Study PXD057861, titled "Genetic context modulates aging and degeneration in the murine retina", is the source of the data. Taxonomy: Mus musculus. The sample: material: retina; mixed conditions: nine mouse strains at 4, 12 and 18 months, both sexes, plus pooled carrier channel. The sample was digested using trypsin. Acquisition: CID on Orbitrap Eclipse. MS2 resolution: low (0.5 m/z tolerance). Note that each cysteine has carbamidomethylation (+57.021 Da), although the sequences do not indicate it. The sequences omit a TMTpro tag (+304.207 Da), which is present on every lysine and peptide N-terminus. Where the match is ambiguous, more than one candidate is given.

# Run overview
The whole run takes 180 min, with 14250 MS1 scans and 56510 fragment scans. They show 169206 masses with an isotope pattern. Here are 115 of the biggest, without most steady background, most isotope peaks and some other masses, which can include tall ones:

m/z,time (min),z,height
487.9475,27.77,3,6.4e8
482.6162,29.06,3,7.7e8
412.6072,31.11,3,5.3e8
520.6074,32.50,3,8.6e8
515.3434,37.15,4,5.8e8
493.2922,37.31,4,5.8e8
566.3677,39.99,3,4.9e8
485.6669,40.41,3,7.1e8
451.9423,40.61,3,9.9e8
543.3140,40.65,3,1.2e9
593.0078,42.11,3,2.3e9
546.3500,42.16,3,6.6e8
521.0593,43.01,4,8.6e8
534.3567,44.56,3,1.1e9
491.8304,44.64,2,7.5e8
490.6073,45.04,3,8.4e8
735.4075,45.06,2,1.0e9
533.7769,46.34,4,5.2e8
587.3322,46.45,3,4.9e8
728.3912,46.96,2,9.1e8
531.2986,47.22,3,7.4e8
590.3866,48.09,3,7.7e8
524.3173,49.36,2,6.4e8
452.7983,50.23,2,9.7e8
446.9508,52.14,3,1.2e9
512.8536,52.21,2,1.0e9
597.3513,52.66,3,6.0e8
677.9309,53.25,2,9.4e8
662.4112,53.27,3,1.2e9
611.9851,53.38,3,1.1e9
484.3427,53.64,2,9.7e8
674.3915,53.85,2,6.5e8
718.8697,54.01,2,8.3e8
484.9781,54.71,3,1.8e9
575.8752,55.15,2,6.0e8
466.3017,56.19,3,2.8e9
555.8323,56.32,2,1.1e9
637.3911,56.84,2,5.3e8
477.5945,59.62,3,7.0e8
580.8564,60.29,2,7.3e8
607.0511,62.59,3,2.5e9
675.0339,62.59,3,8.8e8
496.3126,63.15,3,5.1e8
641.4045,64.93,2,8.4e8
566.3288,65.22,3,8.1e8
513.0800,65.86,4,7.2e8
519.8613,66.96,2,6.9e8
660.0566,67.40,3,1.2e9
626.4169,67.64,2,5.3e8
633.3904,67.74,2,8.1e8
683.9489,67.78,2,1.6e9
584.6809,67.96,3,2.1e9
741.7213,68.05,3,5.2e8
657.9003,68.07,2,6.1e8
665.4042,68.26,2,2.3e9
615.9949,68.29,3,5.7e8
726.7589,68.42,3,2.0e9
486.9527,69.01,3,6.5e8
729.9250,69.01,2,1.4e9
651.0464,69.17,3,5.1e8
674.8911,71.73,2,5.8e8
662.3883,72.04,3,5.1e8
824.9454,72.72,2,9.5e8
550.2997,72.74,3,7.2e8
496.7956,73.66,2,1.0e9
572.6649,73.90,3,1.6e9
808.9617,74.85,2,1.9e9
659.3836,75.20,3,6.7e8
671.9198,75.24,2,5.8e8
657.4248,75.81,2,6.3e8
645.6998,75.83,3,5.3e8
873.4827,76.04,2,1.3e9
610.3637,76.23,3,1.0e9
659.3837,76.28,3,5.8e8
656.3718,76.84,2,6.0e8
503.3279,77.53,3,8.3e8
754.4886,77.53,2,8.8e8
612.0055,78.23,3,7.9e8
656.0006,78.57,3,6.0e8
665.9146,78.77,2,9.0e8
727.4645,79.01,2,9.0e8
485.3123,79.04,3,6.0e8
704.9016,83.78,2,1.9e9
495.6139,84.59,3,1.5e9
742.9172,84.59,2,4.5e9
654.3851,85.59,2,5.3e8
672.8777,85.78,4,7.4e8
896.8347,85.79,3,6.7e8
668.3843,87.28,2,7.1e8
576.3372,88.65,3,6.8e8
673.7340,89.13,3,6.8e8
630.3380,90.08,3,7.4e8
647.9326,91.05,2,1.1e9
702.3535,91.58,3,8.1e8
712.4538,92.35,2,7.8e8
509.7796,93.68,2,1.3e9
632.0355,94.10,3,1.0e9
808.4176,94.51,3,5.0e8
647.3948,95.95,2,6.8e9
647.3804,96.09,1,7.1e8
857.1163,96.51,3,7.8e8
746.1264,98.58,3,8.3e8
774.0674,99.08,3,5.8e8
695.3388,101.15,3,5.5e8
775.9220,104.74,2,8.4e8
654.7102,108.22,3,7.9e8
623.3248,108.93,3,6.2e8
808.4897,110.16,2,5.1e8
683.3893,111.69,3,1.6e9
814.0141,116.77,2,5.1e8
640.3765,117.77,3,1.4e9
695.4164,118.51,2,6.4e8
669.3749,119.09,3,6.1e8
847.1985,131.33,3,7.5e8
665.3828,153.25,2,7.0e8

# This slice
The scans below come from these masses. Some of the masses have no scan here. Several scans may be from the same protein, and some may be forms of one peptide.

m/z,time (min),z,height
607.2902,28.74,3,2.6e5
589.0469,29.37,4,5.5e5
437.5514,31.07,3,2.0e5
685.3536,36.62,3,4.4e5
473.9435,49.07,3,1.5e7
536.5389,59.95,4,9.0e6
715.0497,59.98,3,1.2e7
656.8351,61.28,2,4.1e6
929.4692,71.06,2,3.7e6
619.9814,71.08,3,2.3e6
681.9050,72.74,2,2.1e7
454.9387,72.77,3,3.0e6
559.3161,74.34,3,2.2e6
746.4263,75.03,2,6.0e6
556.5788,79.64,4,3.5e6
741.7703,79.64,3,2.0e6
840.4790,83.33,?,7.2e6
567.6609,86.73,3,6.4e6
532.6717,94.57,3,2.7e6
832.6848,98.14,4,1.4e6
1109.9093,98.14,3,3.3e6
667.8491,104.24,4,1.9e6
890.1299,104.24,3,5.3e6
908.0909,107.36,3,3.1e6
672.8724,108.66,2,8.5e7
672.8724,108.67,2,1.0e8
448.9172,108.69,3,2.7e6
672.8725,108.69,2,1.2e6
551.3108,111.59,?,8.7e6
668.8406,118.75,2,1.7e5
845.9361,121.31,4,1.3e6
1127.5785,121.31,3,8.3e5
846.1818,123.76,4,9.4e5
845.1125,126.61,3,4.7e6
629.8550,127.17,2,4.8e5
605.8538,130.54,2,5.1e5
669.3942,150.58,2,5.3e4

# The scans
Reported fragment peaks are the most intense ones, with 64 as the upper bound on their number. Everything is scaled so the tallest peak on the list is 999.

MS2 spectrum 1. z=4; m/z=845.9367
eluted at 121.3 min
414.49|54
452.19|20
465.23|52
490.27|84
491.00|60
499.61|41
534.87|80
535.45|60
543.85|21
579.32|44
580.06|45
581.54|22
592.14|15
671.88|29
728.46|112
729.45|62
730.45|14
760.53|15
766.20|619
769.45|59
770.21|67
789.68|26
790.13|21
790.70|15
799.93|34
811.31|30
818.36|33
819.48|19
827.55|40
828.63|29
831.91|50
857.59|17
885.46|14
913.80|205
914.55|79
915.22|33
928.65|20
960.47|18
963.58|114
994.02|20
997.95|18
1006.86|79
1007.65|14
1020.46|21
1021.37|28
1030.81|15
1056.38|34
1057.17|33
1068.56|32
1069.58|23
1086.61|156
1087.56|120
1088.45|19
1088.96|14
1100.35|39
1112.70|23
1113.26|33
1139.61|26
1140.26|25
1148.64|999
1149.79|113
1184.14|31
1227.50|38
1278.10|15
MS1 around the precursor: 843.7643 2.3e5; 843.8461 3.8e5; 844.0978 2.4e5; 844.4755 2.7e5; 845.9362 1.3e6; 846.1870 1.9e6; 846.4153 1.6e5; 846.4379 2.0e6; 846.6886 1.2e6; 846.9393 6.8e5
Fragment ions: y16^2 (913.80) | y18^2 (1006.86) | y20^3 (766.20) | b2 (581.54) | b3 (728.46) | b4 (827.55) | b7 (1086.61) | b17^2 (1112.70) | b7-H2O (1068.56) | b3 13C (729.45) | b7-H2O 13C (1069.58) | b7 13C (1087.56)
Proposed peptides:
1. EFFVTSAPWSVIDQQAIHPELNGATYR - 90%

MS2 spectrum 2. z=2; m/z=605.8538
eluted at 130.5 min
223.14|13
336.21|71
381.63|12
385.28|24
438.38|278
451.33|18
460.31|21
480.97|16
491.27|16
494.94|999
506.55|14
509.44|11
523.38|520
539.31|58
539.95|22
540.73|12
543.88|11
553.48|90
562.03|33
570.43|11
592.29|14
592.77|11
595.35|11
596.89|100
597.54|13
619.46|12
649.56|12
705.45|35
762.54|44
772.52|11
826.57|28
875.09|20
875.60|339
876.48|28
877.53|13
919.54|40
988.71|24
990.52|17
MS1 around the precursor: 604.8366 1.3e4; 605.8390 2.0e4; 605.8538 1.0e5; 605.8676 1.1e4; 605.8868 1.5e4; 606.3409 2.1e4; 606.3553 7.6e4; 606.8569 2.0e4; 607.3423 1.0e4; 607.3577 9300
Fragment ions: y3 (336.21) | b4 (705.45) | b5 (762.54) | b6 (875.60) | b7 (988.71) | p-H2O^2 (596.89) | b6 13C (876.48)
Proposed peptides:
1. GETLGLIGF - 99%

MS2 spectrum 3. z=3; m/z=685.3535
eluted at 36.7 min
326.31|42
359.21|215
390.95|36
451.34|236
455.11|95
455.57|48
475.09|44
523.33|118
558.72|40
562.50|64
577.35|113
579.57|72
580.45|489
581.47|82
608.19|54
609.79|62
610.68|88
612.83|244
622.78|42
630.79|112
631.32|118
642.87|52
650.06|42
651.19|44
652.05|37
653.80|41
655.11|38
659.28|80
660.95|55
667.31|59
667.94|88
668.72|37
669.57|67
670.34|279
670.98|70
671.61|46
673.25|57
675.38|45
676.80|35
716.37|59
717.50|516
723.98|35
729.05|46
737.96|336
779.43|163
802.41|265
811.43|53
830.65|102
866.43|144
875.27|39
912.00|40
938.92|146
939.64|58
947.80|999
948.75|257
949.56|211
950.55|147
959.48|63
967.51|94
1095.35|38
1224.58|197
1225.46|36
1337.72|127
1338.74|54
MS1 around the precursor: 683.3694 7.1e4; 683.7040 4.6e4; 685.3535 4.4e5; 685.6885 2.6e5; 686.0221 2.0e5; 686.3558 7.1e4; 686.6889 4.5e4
Fragment ions: y1 (451.34) | y2 (580.45) | y3 (717.50) | y3^2 (359.21) | y4 (830.65) | y5 (959.48) | b4 (779.43) | b5 (866.43) | b6 (967.51) | b8 (1224.58) | b8^2 (612.83) | b9 (1337.72) | b9^2 (669.57) | b11^2 (802.41) | y10^2 or b10^2 (737.96) | y2 13C (581.47) | b8 13C (1225.46) | b9 13C (1338.74)
Proposed peptides:
1. CDAQSTQEIHEK - 99%

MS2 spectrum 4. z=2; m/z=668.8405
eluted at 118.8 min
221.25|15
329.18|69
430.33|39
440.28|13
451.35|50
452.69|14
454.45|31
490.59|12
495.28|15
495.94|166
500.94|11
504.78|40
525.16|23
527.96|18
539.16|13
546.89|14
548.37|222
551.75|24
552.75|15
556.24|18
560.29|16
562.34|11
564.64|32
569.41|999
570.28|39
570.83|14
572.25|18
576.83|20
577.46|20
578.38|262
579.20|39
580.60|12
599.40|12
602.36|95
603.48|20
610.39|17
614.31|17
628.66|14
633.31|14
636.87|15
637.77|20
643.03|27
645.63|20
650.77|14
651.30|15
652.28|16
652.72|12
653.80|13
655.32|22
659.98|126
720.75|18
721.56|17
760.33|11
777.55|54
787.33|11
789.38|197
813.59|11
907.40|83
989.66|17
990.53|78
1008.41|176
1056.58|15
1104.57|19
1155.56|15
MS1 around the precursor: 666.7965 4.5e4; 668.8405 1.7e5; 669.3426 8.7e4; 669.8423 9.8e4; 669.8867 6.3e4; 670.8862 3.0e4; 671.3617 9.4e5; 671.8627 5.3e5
Fragment ions: y2 (329.18) | y3 (430.33) | y4 (577.46) | y6 (789.38) | b3 (548.37) | b6 (907.40) | b7 (1008.41) | b7-H2O (990.53) | p-H2O^2 (659.98)
Proposed peptides:
1. GSVPDFTFY - 99%

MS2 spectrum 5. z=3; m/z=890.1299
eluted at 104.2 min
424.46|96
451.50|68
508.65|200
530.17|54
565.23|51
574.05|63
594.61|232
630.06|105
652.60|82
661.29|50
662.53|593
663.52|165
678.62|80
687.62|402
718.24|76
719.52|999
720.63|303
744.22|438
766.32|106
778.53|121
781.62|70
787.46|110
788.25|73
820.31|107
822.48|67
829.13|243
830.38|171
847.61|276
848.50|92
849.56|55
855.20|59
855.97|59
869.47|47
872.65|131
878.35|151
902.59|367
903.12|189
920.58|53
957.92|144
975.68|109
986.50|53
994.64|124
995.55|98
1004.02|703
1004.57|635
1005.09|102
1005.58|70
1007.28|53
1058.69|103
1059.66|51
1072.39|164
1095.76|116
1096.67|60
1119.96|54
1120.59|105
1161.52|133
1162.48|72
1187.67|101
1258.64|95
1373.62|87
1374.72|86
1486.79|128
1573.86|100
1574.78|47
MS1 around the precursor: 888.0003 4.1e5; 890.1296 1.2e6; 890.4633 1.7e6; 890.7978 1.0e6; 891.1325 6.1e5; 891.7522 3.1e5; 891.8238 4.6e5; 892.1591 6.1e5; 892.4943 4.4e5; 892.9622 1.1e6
Fragment ions: y1 (451.50) | y4 (662.53) | y5 (719.52) | y6 (847.61) | y6^2 (424.46) | y7 (994.64) | y8 (1095.76) | b3 (652.60) | b4 (781.62) | b6 (1058.69) | b7 (1187.67) | b7^2 (594.61) | b8 (1258.64) | b8^2 (630.06) | b9 (1373.62) | b9^2 (687.62) | b10 (1486.79) | b10^2 (744.22) | b11 (1573.86) | b11^2 (787.46) | b14^2 (975.68) | b15^2 (1004.02) | b9-H2O^2 (678.62) | b11-H2O^2 (778.53) | b12-H2O^2 (829.13) | b13-H2O^2 (902.59) | b17-H2O^2 (1072.39) | y4 13C (663.52) | y5 13C (720.63) | y6 13C (848.50) | y7 13C (995.55) | b6 13C (1059.66) | y8 13C (1096.67) | b9 13C (1374.72) | b11 13C (1574.78)
Proposed peptides:
1. LAYENYEADLSTFQGPGGK - 99%

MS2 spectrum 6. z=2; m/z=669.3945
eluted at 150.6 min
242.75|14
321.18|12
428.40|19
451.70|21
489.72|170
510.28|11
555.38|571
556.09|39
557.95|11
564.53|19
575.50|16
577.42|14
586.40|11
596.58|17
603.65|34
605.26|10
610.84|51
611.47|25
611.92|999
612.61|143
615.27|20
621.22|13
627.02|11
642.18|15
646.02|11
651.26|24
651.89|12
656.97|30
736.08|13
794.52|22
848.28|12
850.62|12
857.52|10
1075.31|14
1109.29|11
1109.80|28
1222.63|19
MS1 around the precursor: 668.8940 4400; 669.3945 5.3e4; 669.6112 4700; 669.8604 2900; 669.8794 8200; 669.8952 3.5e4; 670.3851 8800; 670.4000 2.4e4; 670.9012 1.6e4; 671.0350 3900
Fragment ions: b8 (1109.80)
Proposed peptides:
1. ALITFAGMIP - 90%

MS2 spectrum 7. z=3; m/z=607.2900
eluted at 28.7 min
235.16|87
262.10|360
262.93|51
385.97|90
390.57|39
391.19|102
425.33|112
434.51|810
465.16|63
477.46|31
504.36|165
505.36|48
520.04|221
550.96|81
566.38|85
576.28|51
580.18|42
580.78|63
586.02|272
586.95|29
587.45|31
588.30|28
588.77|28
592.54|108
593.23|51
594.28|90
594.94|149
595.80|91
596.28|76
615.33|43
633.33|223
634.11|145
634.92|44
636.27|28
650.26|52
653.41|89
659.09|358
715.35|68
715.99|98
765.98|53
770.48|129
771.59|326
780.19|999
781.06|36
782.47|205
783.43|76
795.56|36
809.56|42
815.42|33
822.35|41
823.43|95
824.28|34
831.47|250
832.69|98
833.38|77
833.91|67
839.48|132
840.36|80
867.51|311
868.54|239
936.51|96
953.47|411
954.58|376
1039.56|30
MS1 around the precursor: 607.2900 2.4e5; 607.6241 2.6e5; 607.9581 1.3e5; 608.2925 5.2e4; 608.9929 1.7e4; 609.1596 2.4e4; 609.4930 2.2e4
Fragment ions: y2 (262.10) | y3 (391.19) | y4 (504.36) | y5 (633.33) | y6 (770.48) | y6^2 (385.97) | y7 (867.51) | y7^2 (434.51) | y9^2 (520.04) | b2 (566.38) | b3 (653.41) | b4 (782.47) | b5 (839.48) | b6 (953.47) | b6^2 (477.46) | b8^2 (594.28) | b9^2 (659.09) | b10^2 (715.35) | b11^2 (780.19) | b12^2 (823.43) | y5-H2O (615.33) | y7-H2O^2 (425.33) | b6-NH3 (936.51) | y4 13C (505.36) | b4 13C (783.43) | b5 13C (840.36)
Proposed peptides:
1. CTSEGNPHELESR - 99%

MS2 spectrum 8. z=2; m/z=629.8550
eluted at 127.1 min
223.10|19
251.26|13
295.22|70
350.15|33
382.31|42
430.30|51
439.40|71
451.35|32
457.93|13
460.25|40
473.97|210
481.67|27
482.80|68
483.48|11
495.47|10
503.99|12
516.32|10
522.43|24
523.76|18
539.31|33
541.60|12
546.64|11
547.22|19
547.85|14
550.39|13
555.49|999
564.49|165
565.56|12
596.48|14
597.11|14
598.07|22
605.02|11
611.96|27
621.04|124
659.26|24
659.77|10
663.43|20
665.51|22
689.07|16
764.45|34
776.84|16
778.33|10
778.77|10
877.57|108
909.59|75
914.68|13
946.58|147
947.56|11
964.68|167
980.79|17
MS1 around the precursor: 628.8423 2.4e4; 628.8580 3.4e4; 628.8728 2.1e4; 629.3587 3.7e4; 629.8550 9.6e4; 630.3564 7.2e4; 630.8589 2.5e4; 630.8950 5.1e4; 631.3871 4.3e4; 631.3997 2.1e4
Fragment ions: y2 (295.22) | y3 (382.31) | b5 (764.45) | b6 (877.57) | b7 (964.68) | b7-H2O (946.58) | p-H2O^2 (621.04) | b7-H2O 13C (947.56)
Proposed peptides:
1. GLGMTLSYL - 99%

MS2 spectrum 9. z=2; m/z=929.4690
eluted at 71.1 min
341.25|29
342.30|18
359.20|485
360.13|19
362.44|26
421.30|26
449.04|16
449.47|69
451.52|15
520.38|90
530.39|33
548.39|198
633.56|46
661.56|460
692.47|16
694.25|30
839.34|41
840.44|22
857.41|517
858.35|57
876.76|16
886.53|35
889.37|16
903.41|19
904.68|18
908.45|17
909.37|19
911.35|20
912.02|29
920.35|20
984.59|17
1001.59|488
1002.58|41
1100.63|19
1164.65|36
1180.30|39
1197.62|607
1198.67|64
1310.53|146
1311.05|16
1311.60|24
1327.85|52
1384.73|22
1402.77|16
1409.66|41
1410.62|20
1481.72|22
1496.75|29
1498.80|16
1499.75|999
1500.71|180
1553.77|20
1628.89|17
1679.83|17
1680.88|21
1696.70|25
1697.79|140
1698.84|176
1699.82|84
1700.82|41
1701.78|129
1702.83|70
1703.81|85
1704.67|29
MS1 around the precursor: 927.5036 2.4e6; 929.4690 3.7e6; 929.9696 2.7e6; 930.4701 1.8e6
Fragment ions: y3 (359.20) | y6 (694.25) | y7 (857.41) | y10 (1197.62) | y11 (1310.53) | y12 (1409.66) | y13 (1496.75) | b1 (362.44) | b2 (449.47) | b3 (548.39) | b4 (661.56) | b6 (886.53) | b7 (1001.59) | b8 (1164.65) | b9 (1327.85) | b10 (1384.73) | b11 (1499.75) | y3-H2O (341.25) | y7-H2O (839.34) | b3-H2O (530.39) | b7-NH3 (984.59) | b11-H2O (1481.72) | a2 (421.30) | a3 (520.38) | a4 (633.56) | y3 13C (360.13) | y7 13C (858.35) | b7 13C (1002.58) | y10 13C (1198.67) | y12 13C (1410.62) | b11 13C (1500.71)
Proposed peptides:
1. GSVLPQDYYGDPSR - 99%

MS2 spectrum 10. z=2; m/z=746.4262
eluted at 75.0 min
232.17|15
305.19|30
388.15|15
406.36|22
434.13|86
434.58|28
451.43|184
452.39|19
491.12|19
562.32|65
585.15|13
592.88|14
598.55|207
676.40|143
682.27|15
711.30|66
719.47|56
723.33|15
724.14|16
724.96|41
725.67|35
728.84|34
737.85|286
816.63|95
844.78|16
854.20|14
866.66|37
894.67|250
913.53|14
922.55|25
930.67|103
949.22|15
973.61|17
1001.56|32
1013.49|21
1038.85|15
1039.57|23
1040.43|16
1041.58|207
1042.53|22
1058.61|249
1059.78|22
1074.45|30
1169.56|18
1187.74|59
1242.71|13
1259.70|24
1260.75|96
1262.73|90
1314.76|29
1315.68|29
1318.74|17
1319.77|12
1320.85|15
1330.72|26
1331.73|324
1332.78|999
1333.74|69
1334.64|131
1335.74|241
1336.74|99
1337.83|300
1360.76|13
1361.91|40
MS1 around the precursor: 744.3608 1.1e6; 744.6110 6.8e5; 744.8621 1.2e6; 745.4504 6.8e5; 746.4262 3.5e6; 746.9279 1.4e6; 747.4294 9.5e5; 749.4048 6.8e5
Fragment ions: y1 (451.43) | y2 (598.55) | y4 (816.63) | y5 (930.67) | y6 (1001.56) | y7 (1058.61) | b1 (434.13) | b3 (562.32) | b4 (676.40) | b6 (894.67) | b7 (1041.58) | a1 (406.36) | a5 (719.47) | a6 (866.66) | y1 13C (452.39) | b7 13C (1042.53) | y7 13C (1059.78)
Proposed peptides:
1. EGANAFFK - 99%

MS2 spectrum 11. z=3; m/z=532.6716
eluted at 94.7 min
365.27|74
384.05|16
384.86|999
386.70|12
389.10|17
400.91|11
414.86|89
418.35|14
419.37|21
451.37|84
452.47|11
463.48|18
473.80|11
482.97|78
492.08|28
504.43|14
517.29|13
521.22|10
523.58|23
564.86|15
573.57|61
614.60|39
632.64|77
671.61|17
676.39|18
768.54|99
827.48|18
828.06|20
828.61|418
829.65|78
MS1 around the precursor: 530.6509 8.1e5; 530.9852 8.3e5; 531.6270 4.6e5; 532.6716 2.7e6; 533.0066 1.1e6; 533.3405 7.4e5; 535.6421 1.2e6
Fragment ions: y1 (451.37) | y4 (768.54) | y4^2 (384.86) | b3 (632.64) | b4^2 (365.27) | b5 (828.61) | b5^2 (414.86) | b7^2 (492.08) | b8^2 (573.57) | y1 13C (452.47) | b5 13C (829.65)
Proposed peptides:
1. TLLPVPGYK - 99%

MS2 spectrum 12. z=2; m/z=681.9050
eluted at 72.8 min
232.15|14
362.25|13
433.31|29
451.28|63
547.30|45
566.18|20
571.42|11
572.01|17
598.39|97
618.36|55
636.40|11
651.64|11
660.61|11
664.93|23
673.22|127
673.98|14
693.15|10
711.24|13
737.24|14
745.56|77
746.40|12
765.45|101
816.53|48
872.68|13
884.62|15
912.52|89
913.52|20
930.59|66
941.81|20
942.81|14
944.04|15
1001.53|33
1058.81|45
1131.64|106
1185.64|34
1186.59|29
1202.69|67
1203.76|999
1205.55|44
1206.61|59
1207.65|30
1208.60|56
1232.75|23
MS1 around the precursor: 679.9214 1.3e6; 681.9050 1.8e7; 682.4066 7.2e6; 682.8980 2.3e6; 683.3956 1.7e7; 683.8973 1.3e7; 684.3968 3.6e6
Against scan 10, this peptide measures about 129.04 Da lighter. The peaks in common include that scan's y1, y2, y4, y5 and y6. Shifted by that mass: scan 10's b4 to 547.30 (b3 here), b6 to 765.45 (b5 here), b7 to 912.52 (b6 here).
Fragment ions: y1 (451.28) | y2 (598.39) | y3 (745.56) | y4 (816.53) | y5 (930.59) | y6 (1001.53) | b1 (362.25) | b3 (547.30) | b4 (618.36) | b5 (765.45) | b6 (912.52) | p-H2O^2 (673.22) | y3 13C (746.40)
Proposed peptides:
1. GANAFFK - 99%

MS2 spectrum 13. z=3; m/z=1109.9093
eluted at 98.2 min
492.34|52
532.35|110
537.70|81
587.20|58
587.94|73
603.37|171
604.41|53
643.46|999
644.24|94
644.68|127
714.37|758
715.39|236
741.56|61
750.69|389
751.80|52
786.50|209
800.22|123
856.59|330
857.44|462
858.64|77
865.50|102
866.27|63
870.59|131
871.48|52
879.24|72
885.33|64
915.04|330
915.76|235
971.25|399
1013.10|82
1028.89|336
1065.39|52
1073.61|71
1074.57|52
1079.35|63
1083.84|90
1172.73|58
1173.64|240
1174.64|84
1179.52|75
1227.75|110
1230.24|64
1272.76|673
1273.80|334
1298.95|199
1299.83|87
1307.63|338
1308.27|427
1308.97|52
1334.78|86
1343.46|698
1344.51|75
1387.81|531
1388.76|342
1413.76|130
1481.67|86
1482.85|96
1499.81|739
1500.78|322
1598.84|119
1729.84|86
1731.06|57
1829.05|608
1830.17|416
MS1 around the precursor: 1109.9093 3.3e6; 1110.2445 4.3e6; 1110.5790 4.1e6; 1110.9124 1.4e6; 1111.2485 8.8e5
Fragment ions: y6 (643.46) | y7 (714.37) | y9 (870.59) | y12 (1172.73) | y15 (1499.81) | y15^2 (750.69) | y16 (1598.84) | y16^2 (800.22) | y18^2 (879.24) | y20^2 (971.25) | y21^2 (1028.89) | b2 (532.35) | b3 (603.37) | b8 (1173.64) | b9 (1272.76) | b10 (1387.81) | b12^2 (786.50) | b14 (1729.84) | b14^2 (865.50) | b15 (1829.05) | b15^2 (915.04) | b23^2 (1307.63) | b24^2 (1343.46) | y15-H2O^2 (741.56) | b23-H2O^2 (1298.95) | b3 13C (604.41) | y7 13C (715.39) | y9 13C (871.48) | b8 13C (1174.64) | b9 13C (1273.80) | b10 13C (1388.76) | y15 13C (1500.78) | b15 13C (1830.17)
Proposed peptides:
1. QVAPTCLVVDPSSAVPTENSTGVAPGSLNR - 90%

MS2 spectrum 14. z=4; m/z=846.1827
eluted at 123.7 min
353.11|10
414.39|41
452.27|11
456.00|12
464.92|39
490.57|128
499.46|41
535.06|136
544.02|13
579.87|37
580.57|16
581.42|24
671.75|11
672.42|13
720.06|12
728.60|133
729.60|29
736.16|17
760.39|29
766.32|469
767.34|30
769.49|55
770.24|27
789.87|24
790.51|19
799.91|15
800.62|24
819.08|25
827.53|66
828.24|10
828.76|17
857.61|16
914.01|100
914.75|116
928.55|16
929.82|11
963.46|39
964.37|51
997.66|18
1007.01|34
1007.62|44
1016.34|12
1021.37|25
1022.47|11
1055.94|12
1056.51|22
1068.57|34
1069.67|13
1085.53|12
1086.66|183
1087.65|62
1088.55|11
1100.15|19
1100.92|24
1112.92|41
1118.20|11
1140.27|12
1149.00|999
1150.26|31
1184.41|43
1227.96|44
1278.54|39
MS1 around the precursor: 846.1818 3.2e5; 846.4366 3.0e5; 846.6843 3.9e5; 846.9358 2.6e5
Relative to scan 1, this peptide measures about 0.98 Da heavier. Shared peaks include that scan's b2, b3, b4, b7, b17^2, y16^2, y18^2 and y20^3.
Fragment ions: y10^2 (579.87) | y16^2 (914.01) | y17^2 (963.46) | y18^2 (1007.01) | y20^2 (1149.00) | y20^3 (766.32) | y21^2 (1184.41) | y22^2 (1227.96) | y23^2 (1278.54) | b2 (581.42) | b3 (728.60) | b4 (827.53) | b7 (1086.66) | b17^2 (1112.92) | b7-H2O (1068.57) | b7-H2O^2 (535.06) | b3 13C (729.60) | b7-H2O 13C (1069.67) | b7 13C (1087.65)
Proposed peptides:
1. EFFVTSAPWSVIDQQAIHPELN[Deamidated]GATYR - 85%
2. something unlisted - 15%

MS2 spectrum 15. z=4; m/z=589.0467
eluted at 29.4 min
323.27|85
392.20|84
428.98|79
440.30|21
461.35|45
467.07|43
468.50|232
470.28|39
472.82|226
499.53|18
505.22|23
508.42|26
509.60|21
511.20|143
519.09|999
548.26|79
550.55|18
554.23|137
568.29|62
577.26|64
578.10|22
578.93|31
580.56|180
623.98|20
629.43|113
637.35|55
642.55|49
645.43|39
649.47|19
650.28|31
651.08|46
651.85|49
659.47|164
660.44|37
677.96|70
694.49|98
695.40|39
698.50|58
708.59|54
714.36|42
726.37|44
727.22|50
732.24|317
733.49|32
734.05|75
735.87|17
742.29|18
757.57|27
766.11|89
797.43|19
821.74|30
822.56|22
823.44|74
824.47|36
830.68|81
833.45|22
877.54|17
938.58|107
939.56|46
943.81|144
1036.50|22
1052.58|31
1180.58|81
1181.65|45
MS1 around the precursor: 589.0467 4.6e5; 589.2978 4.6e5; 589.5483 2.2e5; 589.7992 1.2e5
Fragment ions: nothing assigned
Proposed peptides: no reliable match

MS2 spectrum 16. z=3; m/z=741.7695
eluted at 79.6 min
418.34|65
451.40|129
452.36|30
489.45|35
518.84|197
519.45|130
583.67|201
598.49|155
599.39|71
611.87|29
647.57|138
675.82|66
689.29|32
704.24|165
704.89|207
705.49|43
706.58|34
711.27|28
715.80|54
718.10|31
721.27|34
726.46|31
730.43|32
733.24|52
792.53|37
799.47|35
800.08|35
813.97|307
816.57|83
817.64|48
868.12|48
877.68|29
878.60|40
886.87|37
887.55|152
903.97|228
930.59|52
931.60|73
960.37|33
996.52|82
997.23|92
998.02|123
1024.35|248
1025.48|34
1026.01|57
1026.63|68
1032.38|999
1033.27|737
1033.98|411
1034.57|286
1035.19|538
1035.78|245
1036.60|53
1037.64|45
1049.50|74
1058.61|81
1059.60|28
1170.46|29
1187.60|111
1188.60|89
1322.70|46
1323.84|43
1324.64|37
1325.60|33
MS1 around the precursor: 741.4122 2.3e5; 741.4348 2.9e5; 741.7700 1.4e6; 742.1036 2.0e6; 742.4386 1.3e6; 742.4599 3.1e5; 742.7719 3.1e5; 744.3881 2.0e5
Compared with scan 10, the neutral mass is about 731.45 Da heavier. Shared peaks include scan 10's y1, y2, y4, y5 and y7.
Fragment ions: y1 (451.40) | y2 (598.49) | y4 (816.57) | y5 (930.59) | y7 (1058.61) | y8 (1187.60) | y10^2 (868.12) | y11^2 (903.97) | b1 (418.34) | b2 (489.45) | b4^2 (518.84) | b5^2 (583.67) | b6^2 (611.87) | b7^2 (647.57) | b8^2 (704.89) | y1 13C (452.36) | y2 13C (599.39) | y4 13C (817.64) | y7 13C (1059.60) | y8 13C (1188.60)
Proposed peptides:
1. IAKDEGANAFFK - 99%

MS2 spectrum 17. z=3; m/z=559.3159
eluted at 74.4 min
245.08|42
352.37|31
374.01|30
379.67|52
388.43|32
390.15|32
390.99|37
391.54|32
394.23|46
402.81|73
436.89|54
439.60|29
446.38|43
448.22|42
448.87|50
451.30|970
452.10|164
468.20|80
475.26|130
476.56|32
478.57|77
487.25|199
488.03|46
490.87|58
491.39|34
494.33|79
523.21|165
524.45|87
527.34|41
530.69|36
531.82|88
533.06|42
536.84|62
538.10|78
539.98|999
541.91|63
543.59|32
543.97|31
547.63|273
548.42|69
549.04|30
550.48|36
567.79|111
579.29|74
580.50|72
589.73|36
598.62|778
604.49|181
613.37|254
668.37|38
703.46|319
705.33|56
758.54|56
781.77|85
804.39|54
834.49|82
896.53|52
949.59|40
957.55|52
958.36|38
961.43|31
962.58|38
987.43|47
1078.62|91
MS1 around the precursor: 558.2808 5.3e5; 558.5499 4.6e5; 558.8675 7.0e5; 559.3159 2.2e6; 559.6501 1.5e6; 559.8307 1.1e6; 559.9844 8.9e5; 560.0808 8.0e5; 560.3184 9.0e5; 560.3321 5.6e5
Fragment ions: y1 (451.30) | y2 (598.62) | y3 (758.54) | y4^2 (436.89) | y5^2 (487.25) | y6^2 (536.84) | b2 (491.39) | b3 (604.49) | b4 (703.46) | b5 (804.39) | b7 (1078.62) | b7^2 (539.98) | b8^2 (613.37) | y1 13C (452.10)
Proposed peptides:
1. GELVTNCFK - 99%

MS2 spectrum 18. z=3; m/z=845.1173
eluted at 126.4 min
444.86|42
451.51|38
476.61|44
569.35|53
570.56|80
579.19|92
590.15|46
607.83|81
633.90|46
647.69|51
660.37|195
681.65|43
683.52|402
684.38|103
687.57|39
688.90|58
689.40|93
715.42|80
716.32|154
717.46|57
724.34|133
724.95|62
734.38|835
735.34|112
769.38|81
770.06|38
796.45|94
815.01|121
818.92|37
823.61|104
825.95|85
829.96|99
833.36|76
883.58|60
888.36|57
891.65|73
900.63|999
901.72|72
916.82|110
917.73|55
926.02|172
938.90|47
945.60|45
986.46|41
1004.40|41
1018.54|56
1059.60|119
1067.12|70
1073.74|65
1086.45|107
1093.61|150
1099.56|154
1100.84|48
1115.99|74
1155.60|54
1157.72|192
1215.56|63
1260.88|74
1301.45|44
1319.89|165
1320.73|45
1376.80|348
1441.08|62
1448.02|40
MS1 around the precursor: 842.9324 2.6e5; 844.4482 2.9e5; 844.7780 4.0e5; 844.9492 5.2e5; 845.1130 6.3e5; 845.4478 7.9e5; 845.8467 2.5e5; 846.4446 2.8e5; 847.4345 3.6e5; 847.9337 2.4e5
Fragment ions: y6 (683.52) | y7 (796.45) | y8 (883.58) | y10 (1093.61) | y12 (1319.89) | y12^2 (660.37) | y13 (1376.80) | y13^2 (688.90) | y14^2 (724.34) | y16^2 (823.61) | y18^2 (900.63) | b5 (590.15) | b7 (734.38) | b9 (888.36) | b12 (1157.72) | b12^2 (579.19) | b13^2 (607.83) | b16^2 (769.38) | b17^2 (825.95) | b19^2 (926.02) | b22^2 (1059.60) | b7-H2O (716.32) | b12-H2O^2 (570.56) | b11 or y24^2 (1086.45) | y6 13C (684.38) | b7-H2O 13C (717.46) | b7 13C (735.34) | y12 13C (1320.73)
Proposed peptides:
1. GGGGGGSPGPTAGPEPLSLPGILHF - 99%

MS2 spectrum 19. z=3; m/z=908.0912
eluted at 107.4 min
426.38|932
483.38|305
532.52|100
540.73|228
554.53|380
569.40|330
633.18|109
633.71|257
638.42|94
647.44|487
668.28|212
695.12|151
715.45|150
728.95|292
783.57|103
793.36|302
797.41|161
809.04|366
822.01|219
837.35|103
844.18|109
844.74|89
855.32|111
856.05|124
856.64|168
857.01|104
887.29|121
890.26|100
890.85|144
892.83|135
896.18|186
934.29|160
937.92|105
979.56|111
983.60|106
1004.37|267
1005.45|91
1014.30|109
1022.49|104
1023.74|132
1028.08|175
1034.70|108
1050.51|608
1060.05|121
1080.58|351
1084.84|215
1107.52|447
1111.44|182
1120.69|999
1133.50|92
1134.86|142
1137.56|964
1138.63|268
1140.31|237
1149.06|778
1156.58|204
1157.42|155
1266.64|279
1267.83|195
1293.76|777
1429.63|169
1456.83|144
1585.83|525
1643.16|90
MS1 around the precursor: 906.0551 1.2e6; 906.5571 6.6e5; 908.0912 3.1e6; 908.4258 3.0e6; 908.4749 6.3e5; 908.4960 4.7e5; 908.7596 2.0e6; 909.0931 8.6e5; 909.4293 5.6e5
Fragment ions: y4 (426.38) | y5 (483.38) | y6 (554.53) | y7 (668.28) | y8 (797.41) | y9 (983.60) | y10 (1080.58) | y11 (1137.56) | y11^2 (569.40) | y12 (1266.64) | y12^2 (633.71) | y13 (1429.63) | y13^2 (715.45) | y15^2 (837.35) | b6 (979.56) | b7 (1050.51) | b8 (1107.52) | b9 (1293.76) | b9^2 (647.44) | b10 (1456.83) | b11 (1585.83) | b12^2 (822.01) | b15^2 (1028.08) | b17^2 (1120.69) | b18^2 (1149.06) | b18-H2O^2 (1140.31) | b11^2 or b4 (793.36) | y11 13C (1138.63) | y12 13C (1267.83)
Proposed peptides:
1. SQSWDAAGWYEGPWENAGPPGR - 99%

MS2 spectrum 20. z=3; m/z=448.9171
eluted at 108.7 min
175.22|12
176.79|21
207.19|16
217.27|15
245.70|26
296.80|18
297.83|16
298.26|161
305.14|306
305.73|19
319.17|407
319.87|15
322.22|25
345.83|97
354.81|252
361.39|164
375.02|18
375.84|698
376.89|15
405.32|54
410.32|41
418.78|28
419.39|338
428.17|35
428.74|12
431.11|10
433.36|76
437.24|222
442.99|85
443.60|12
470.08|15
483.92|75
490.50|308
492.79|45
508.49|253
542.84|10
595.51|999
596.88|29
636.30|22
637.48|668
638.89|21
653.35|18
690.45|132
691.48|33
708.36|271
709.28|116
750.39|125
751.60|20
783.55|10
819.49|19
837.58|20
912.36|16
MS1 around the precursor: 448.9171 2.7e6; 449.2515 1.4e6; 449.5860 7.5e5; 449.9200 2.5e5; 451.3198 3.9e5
Fragment ions: y2 (361.39) | y3 (508.49) | y4 (595.51) | y4^2 (298.26) | y5 (708.36) | y5^2 (354.81) | b1 (433.36) | b2 (490.50) | b3 (637.48) | b4 (750.39) | b4^2 (375.84) | b5 (837.58) | b5^2 (419.39) | b6^2 (492.79) | y5-H2O (690.45) | y5-H2O^2 (345.83) | b5-H2O^2 (410.32) | b6-H2O^2 (483.92) | a1 (405.32) | p-H2O^3 (442.99) | y5-H2O 13C (691.48) | y5 13C (709.28)
Proposed peptides:
1. QGFLSFWR - 99%

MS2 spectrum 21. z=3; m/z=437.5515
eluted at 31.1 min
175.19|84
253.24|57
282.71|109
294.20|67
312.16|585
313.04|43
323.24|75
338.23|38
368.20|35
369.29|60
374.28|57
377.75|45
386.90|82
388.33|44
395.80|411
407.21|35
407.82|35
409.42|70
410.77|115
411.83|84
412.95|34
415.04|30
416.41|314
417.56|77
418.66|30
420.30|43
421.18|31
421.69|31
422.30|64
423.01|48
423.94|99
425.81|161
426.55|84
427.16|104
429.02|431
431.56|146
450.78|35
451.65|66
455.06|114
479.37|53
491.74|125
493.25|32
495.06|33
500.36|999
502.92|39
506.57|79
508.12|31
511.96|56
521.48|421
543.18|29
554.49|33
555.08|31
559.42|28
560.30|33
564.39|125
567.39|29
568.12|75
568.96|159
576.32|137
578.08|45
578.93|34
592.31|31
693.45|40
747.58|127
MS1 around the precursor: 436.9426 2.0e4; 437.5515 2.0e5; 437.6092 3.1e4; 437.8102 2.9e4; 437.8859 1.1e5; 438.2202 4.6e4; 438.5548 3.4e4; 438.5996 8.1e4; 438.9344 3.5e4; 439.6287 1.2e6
Fragment ions: y1 (175.19) | y2 (312.16) | y3 (427.16) | y4 (564.39) | y4^2 (282.71) | y5 (693.45) | y6^2 (395.80) | b2 (521.48) | b4 (747.58) | b6^2 (500.36) | b7^2 (568.96) | y6-H2O^2 (386.90)
Proposed peptides:
1. SEPEHDHR - 99%

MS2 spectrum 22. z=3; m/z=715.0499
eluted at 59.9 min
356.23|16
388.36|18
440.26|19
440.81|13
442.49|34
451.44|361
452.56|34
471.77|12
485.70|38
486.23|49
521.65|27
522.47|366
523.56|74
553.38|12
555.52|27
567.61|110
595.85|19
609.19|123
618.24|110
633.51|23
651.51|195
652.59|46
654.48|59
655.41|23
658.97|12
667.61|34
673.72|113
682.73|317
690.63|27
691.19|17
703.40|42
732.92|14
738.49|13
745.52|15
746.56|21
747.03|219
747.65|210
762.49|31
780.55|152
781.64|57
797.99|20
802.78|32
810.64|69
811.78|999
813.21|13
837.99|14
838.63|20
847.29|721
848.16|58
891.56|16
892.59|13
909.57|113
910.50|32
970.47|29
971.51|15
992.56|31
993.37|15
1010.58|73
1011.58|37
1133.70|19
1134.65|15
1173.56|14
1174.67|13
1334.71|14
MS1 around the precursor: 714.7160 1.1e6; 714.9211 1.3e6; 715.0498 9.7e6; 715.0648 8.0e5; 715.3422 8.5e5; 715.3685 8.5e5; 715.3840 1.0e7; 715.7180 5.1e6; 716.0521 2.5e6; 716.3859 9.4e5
Fragment ions: y1 (451.44) | y2 (522.47) | y3 (651.51) | y4 (780.55) | y5 (909.57) | y6 (1010.58) | y8^2 (667.61) | b1 (442.49) | b2 (555.52) | b3 (654.48) | b5 (810.64) | b7 (1133.70) | b7^2 (567.61) | b8^2 (618.24) | b9^2 (682.73) | b10^2 (747.03) | b11^2 (811.78) | b12^2 (847.29) | y3-H2O (633.51) | y4-H2O (762.49) | b8-H2O^2 (609.19) | b9-H2O^2 (673.72) | y1 13C (452.56) | y2 13C (523.56) | y3 13C (652.59) | b3 13C (655.41) | y4 13C (781.64) | y5 13C (910.50) | y6 13C (1011.58) | b7 13C (1134.65)
Proposed peptides:
1. HLVGVCYTEEEAK - 99%

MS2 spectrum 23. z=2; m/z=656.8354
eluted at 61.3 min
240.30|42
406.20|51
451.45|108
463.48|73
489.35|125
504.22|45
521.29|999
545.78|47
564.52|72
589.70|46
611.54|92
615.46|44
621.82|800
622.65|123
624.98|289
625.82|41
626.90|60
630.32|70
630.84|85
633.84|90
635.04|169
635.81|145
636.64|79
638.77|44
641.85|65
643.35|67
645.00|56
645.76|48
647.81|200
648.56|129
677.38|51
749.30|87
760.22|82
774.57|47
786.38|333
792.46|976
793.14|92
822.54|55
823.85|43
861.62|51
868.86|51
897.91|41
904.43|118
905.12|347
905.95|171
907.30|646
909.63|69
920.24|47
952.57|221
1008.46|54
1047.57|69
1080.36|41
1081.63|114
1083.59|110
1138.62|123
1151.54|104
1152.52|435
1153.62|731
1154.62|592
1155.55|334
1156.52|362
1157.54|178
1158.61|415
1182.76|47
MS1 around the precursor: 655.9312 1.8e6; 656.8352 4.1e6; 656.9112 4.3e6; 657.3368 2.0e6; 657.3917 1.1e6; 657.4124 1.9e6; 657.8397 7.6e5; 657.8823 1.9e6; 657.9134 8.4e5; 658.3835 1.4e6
Fragment ions: y3 (521.29) | y5 (749.30) | y7 (907.30) | b1 (406.20) | b4 (677.38) | b5 (792.46) | b6 (952.57) | b7 (1138.62) | y3-NH3 (504.22) | b5-H2O (774.57) | p-H2O^2 (647.81)
Proposed peptides:
1. TGTLDCWR - 99%

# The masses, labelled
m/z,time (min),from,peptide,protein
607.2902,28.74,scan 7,CTSEGNPHELESR,Strn4
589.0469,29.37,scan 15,no label,-
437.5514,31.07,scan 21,SEPEHDHR,Cyc1
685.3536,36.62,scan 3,CDAQSTQEIHEK,Ctbp2 (or a close relative)
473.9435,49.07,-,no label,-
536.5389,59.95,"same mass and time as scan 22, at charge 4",HLVGVCYTEEEAK,Cyc1
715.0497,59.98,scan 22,HLVGVCYTEEEAK,Cyc1
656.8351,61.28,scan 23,TGTLDCWR,Slc25a4 (or a close relative)
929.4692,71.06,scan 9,GSVLPQDYYGDPSR,Ctbp2 (or a close relative)
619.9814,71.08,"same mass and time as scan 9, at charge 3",GSVLPQDYYGDPSR,Ctbp2 (or a close relative)
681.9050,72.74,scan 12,GANAFFK,Slc25a4
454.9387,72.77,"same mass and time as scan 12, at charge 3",GANAFFK,Slc25a4
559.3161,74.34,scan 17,GELVTNCFK,Cul1
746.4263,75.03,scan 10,EGANAFFK,Slc25a4
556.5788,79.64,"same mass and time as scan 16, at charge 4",IAKDEGANAFFK,Slc25a4
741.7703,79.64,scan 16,IAKDEGANAFFK,Slc25a4
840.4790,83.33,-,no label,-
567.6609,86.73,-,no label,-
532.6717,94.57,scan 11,TLLPVPGYK,Vars1
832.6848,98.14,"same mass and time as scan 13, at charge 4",QVAPTCLVVDPSSAVPTENSTGVAPGSLNR,Ctbp2
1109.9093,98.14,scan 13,QVAPTCLVVDPSSAVPTENSTGVAPGSLNR,Ctbp2
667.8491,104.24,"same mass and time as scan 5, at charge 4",LAYENYEADLSTFQGPGGK,Ctbp2
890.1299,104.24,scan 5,LAYENYEADLSTFQGPGGK,Ctbp2
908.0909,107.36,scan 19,SQSWDAAGWYEGPWENAGPPGR,Ctbp2 (or a close relative)
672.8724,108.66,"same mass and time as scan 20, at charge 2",QGFLSFWR,Slc25a4
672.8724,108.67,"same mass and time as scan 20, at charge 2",QGFLSFWR,Slc25a4
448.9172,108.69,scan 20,QGFLSFWR,Slc25a4
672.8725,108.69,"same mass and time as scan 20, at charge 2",QGFLSFWR,Slc25a4
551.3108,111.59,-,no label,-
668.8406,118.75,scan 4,GSVPDFTFY,Ctbp2 (or a close relative)
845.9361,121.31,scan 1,EFFVTSAPWSVIDQQAIHPELNGATYR,Ctbp2 (or a close relative)
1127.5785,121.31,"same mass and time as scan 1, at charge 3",EFFVTSAPWSVIDQQAIHPELNGATYR,Ctbp2 (or a close relative)
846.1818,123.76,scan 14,EFFVTSAPWSVIDQQAIHPELN[Deamidated]GATYR,Ctbp2 (or a close relative)
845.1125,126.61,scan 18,GGGGGGSPGPTAGPEPLSLPGILHF,Strn4
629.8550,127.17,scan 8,GLGMTLSYL,Ndufs8
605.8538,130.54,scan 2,GETLGLIGF,Ctbp2 (or a close relative)
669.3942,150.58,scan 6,ALITFAGMIP,Nup93

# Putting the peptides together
- Scans 1, 2, 3, 4, 5, 9, 13, 14 and 19: 8 peptides of Isoform 2 of C-terminal-binding protein 2 (Ctbp2, P56546-2). These scans cover residues 13-34, 76-84, 95-108, 220-249, 262-280, 603-614, 723-731 and 903-929 of its 988 residues. 6 of the peptides could also come from a close relative.
- Scans 7 and 18: 2 peptides of Striatin-4 (Strn4, P58404). These scans cover residues 47-71 and 337-349 of its 760 residues.
- Scans 10, 12, 16, 20 and 23: 5 peptides of ADP/ATP translocase 1 (Slc25a4, P48962). These scans cover residues 65-72, 252-259 and 261-272 of its 298 residues. 1 of the peptides could also come from a close relative.
- Scans 21 and 22: 2 peptides of Cytochrome c1, heme protein, mitochondrial (Cyc1, Q9D0M3). These scans cover residues 134-146 and 278-285 of its 325 residues.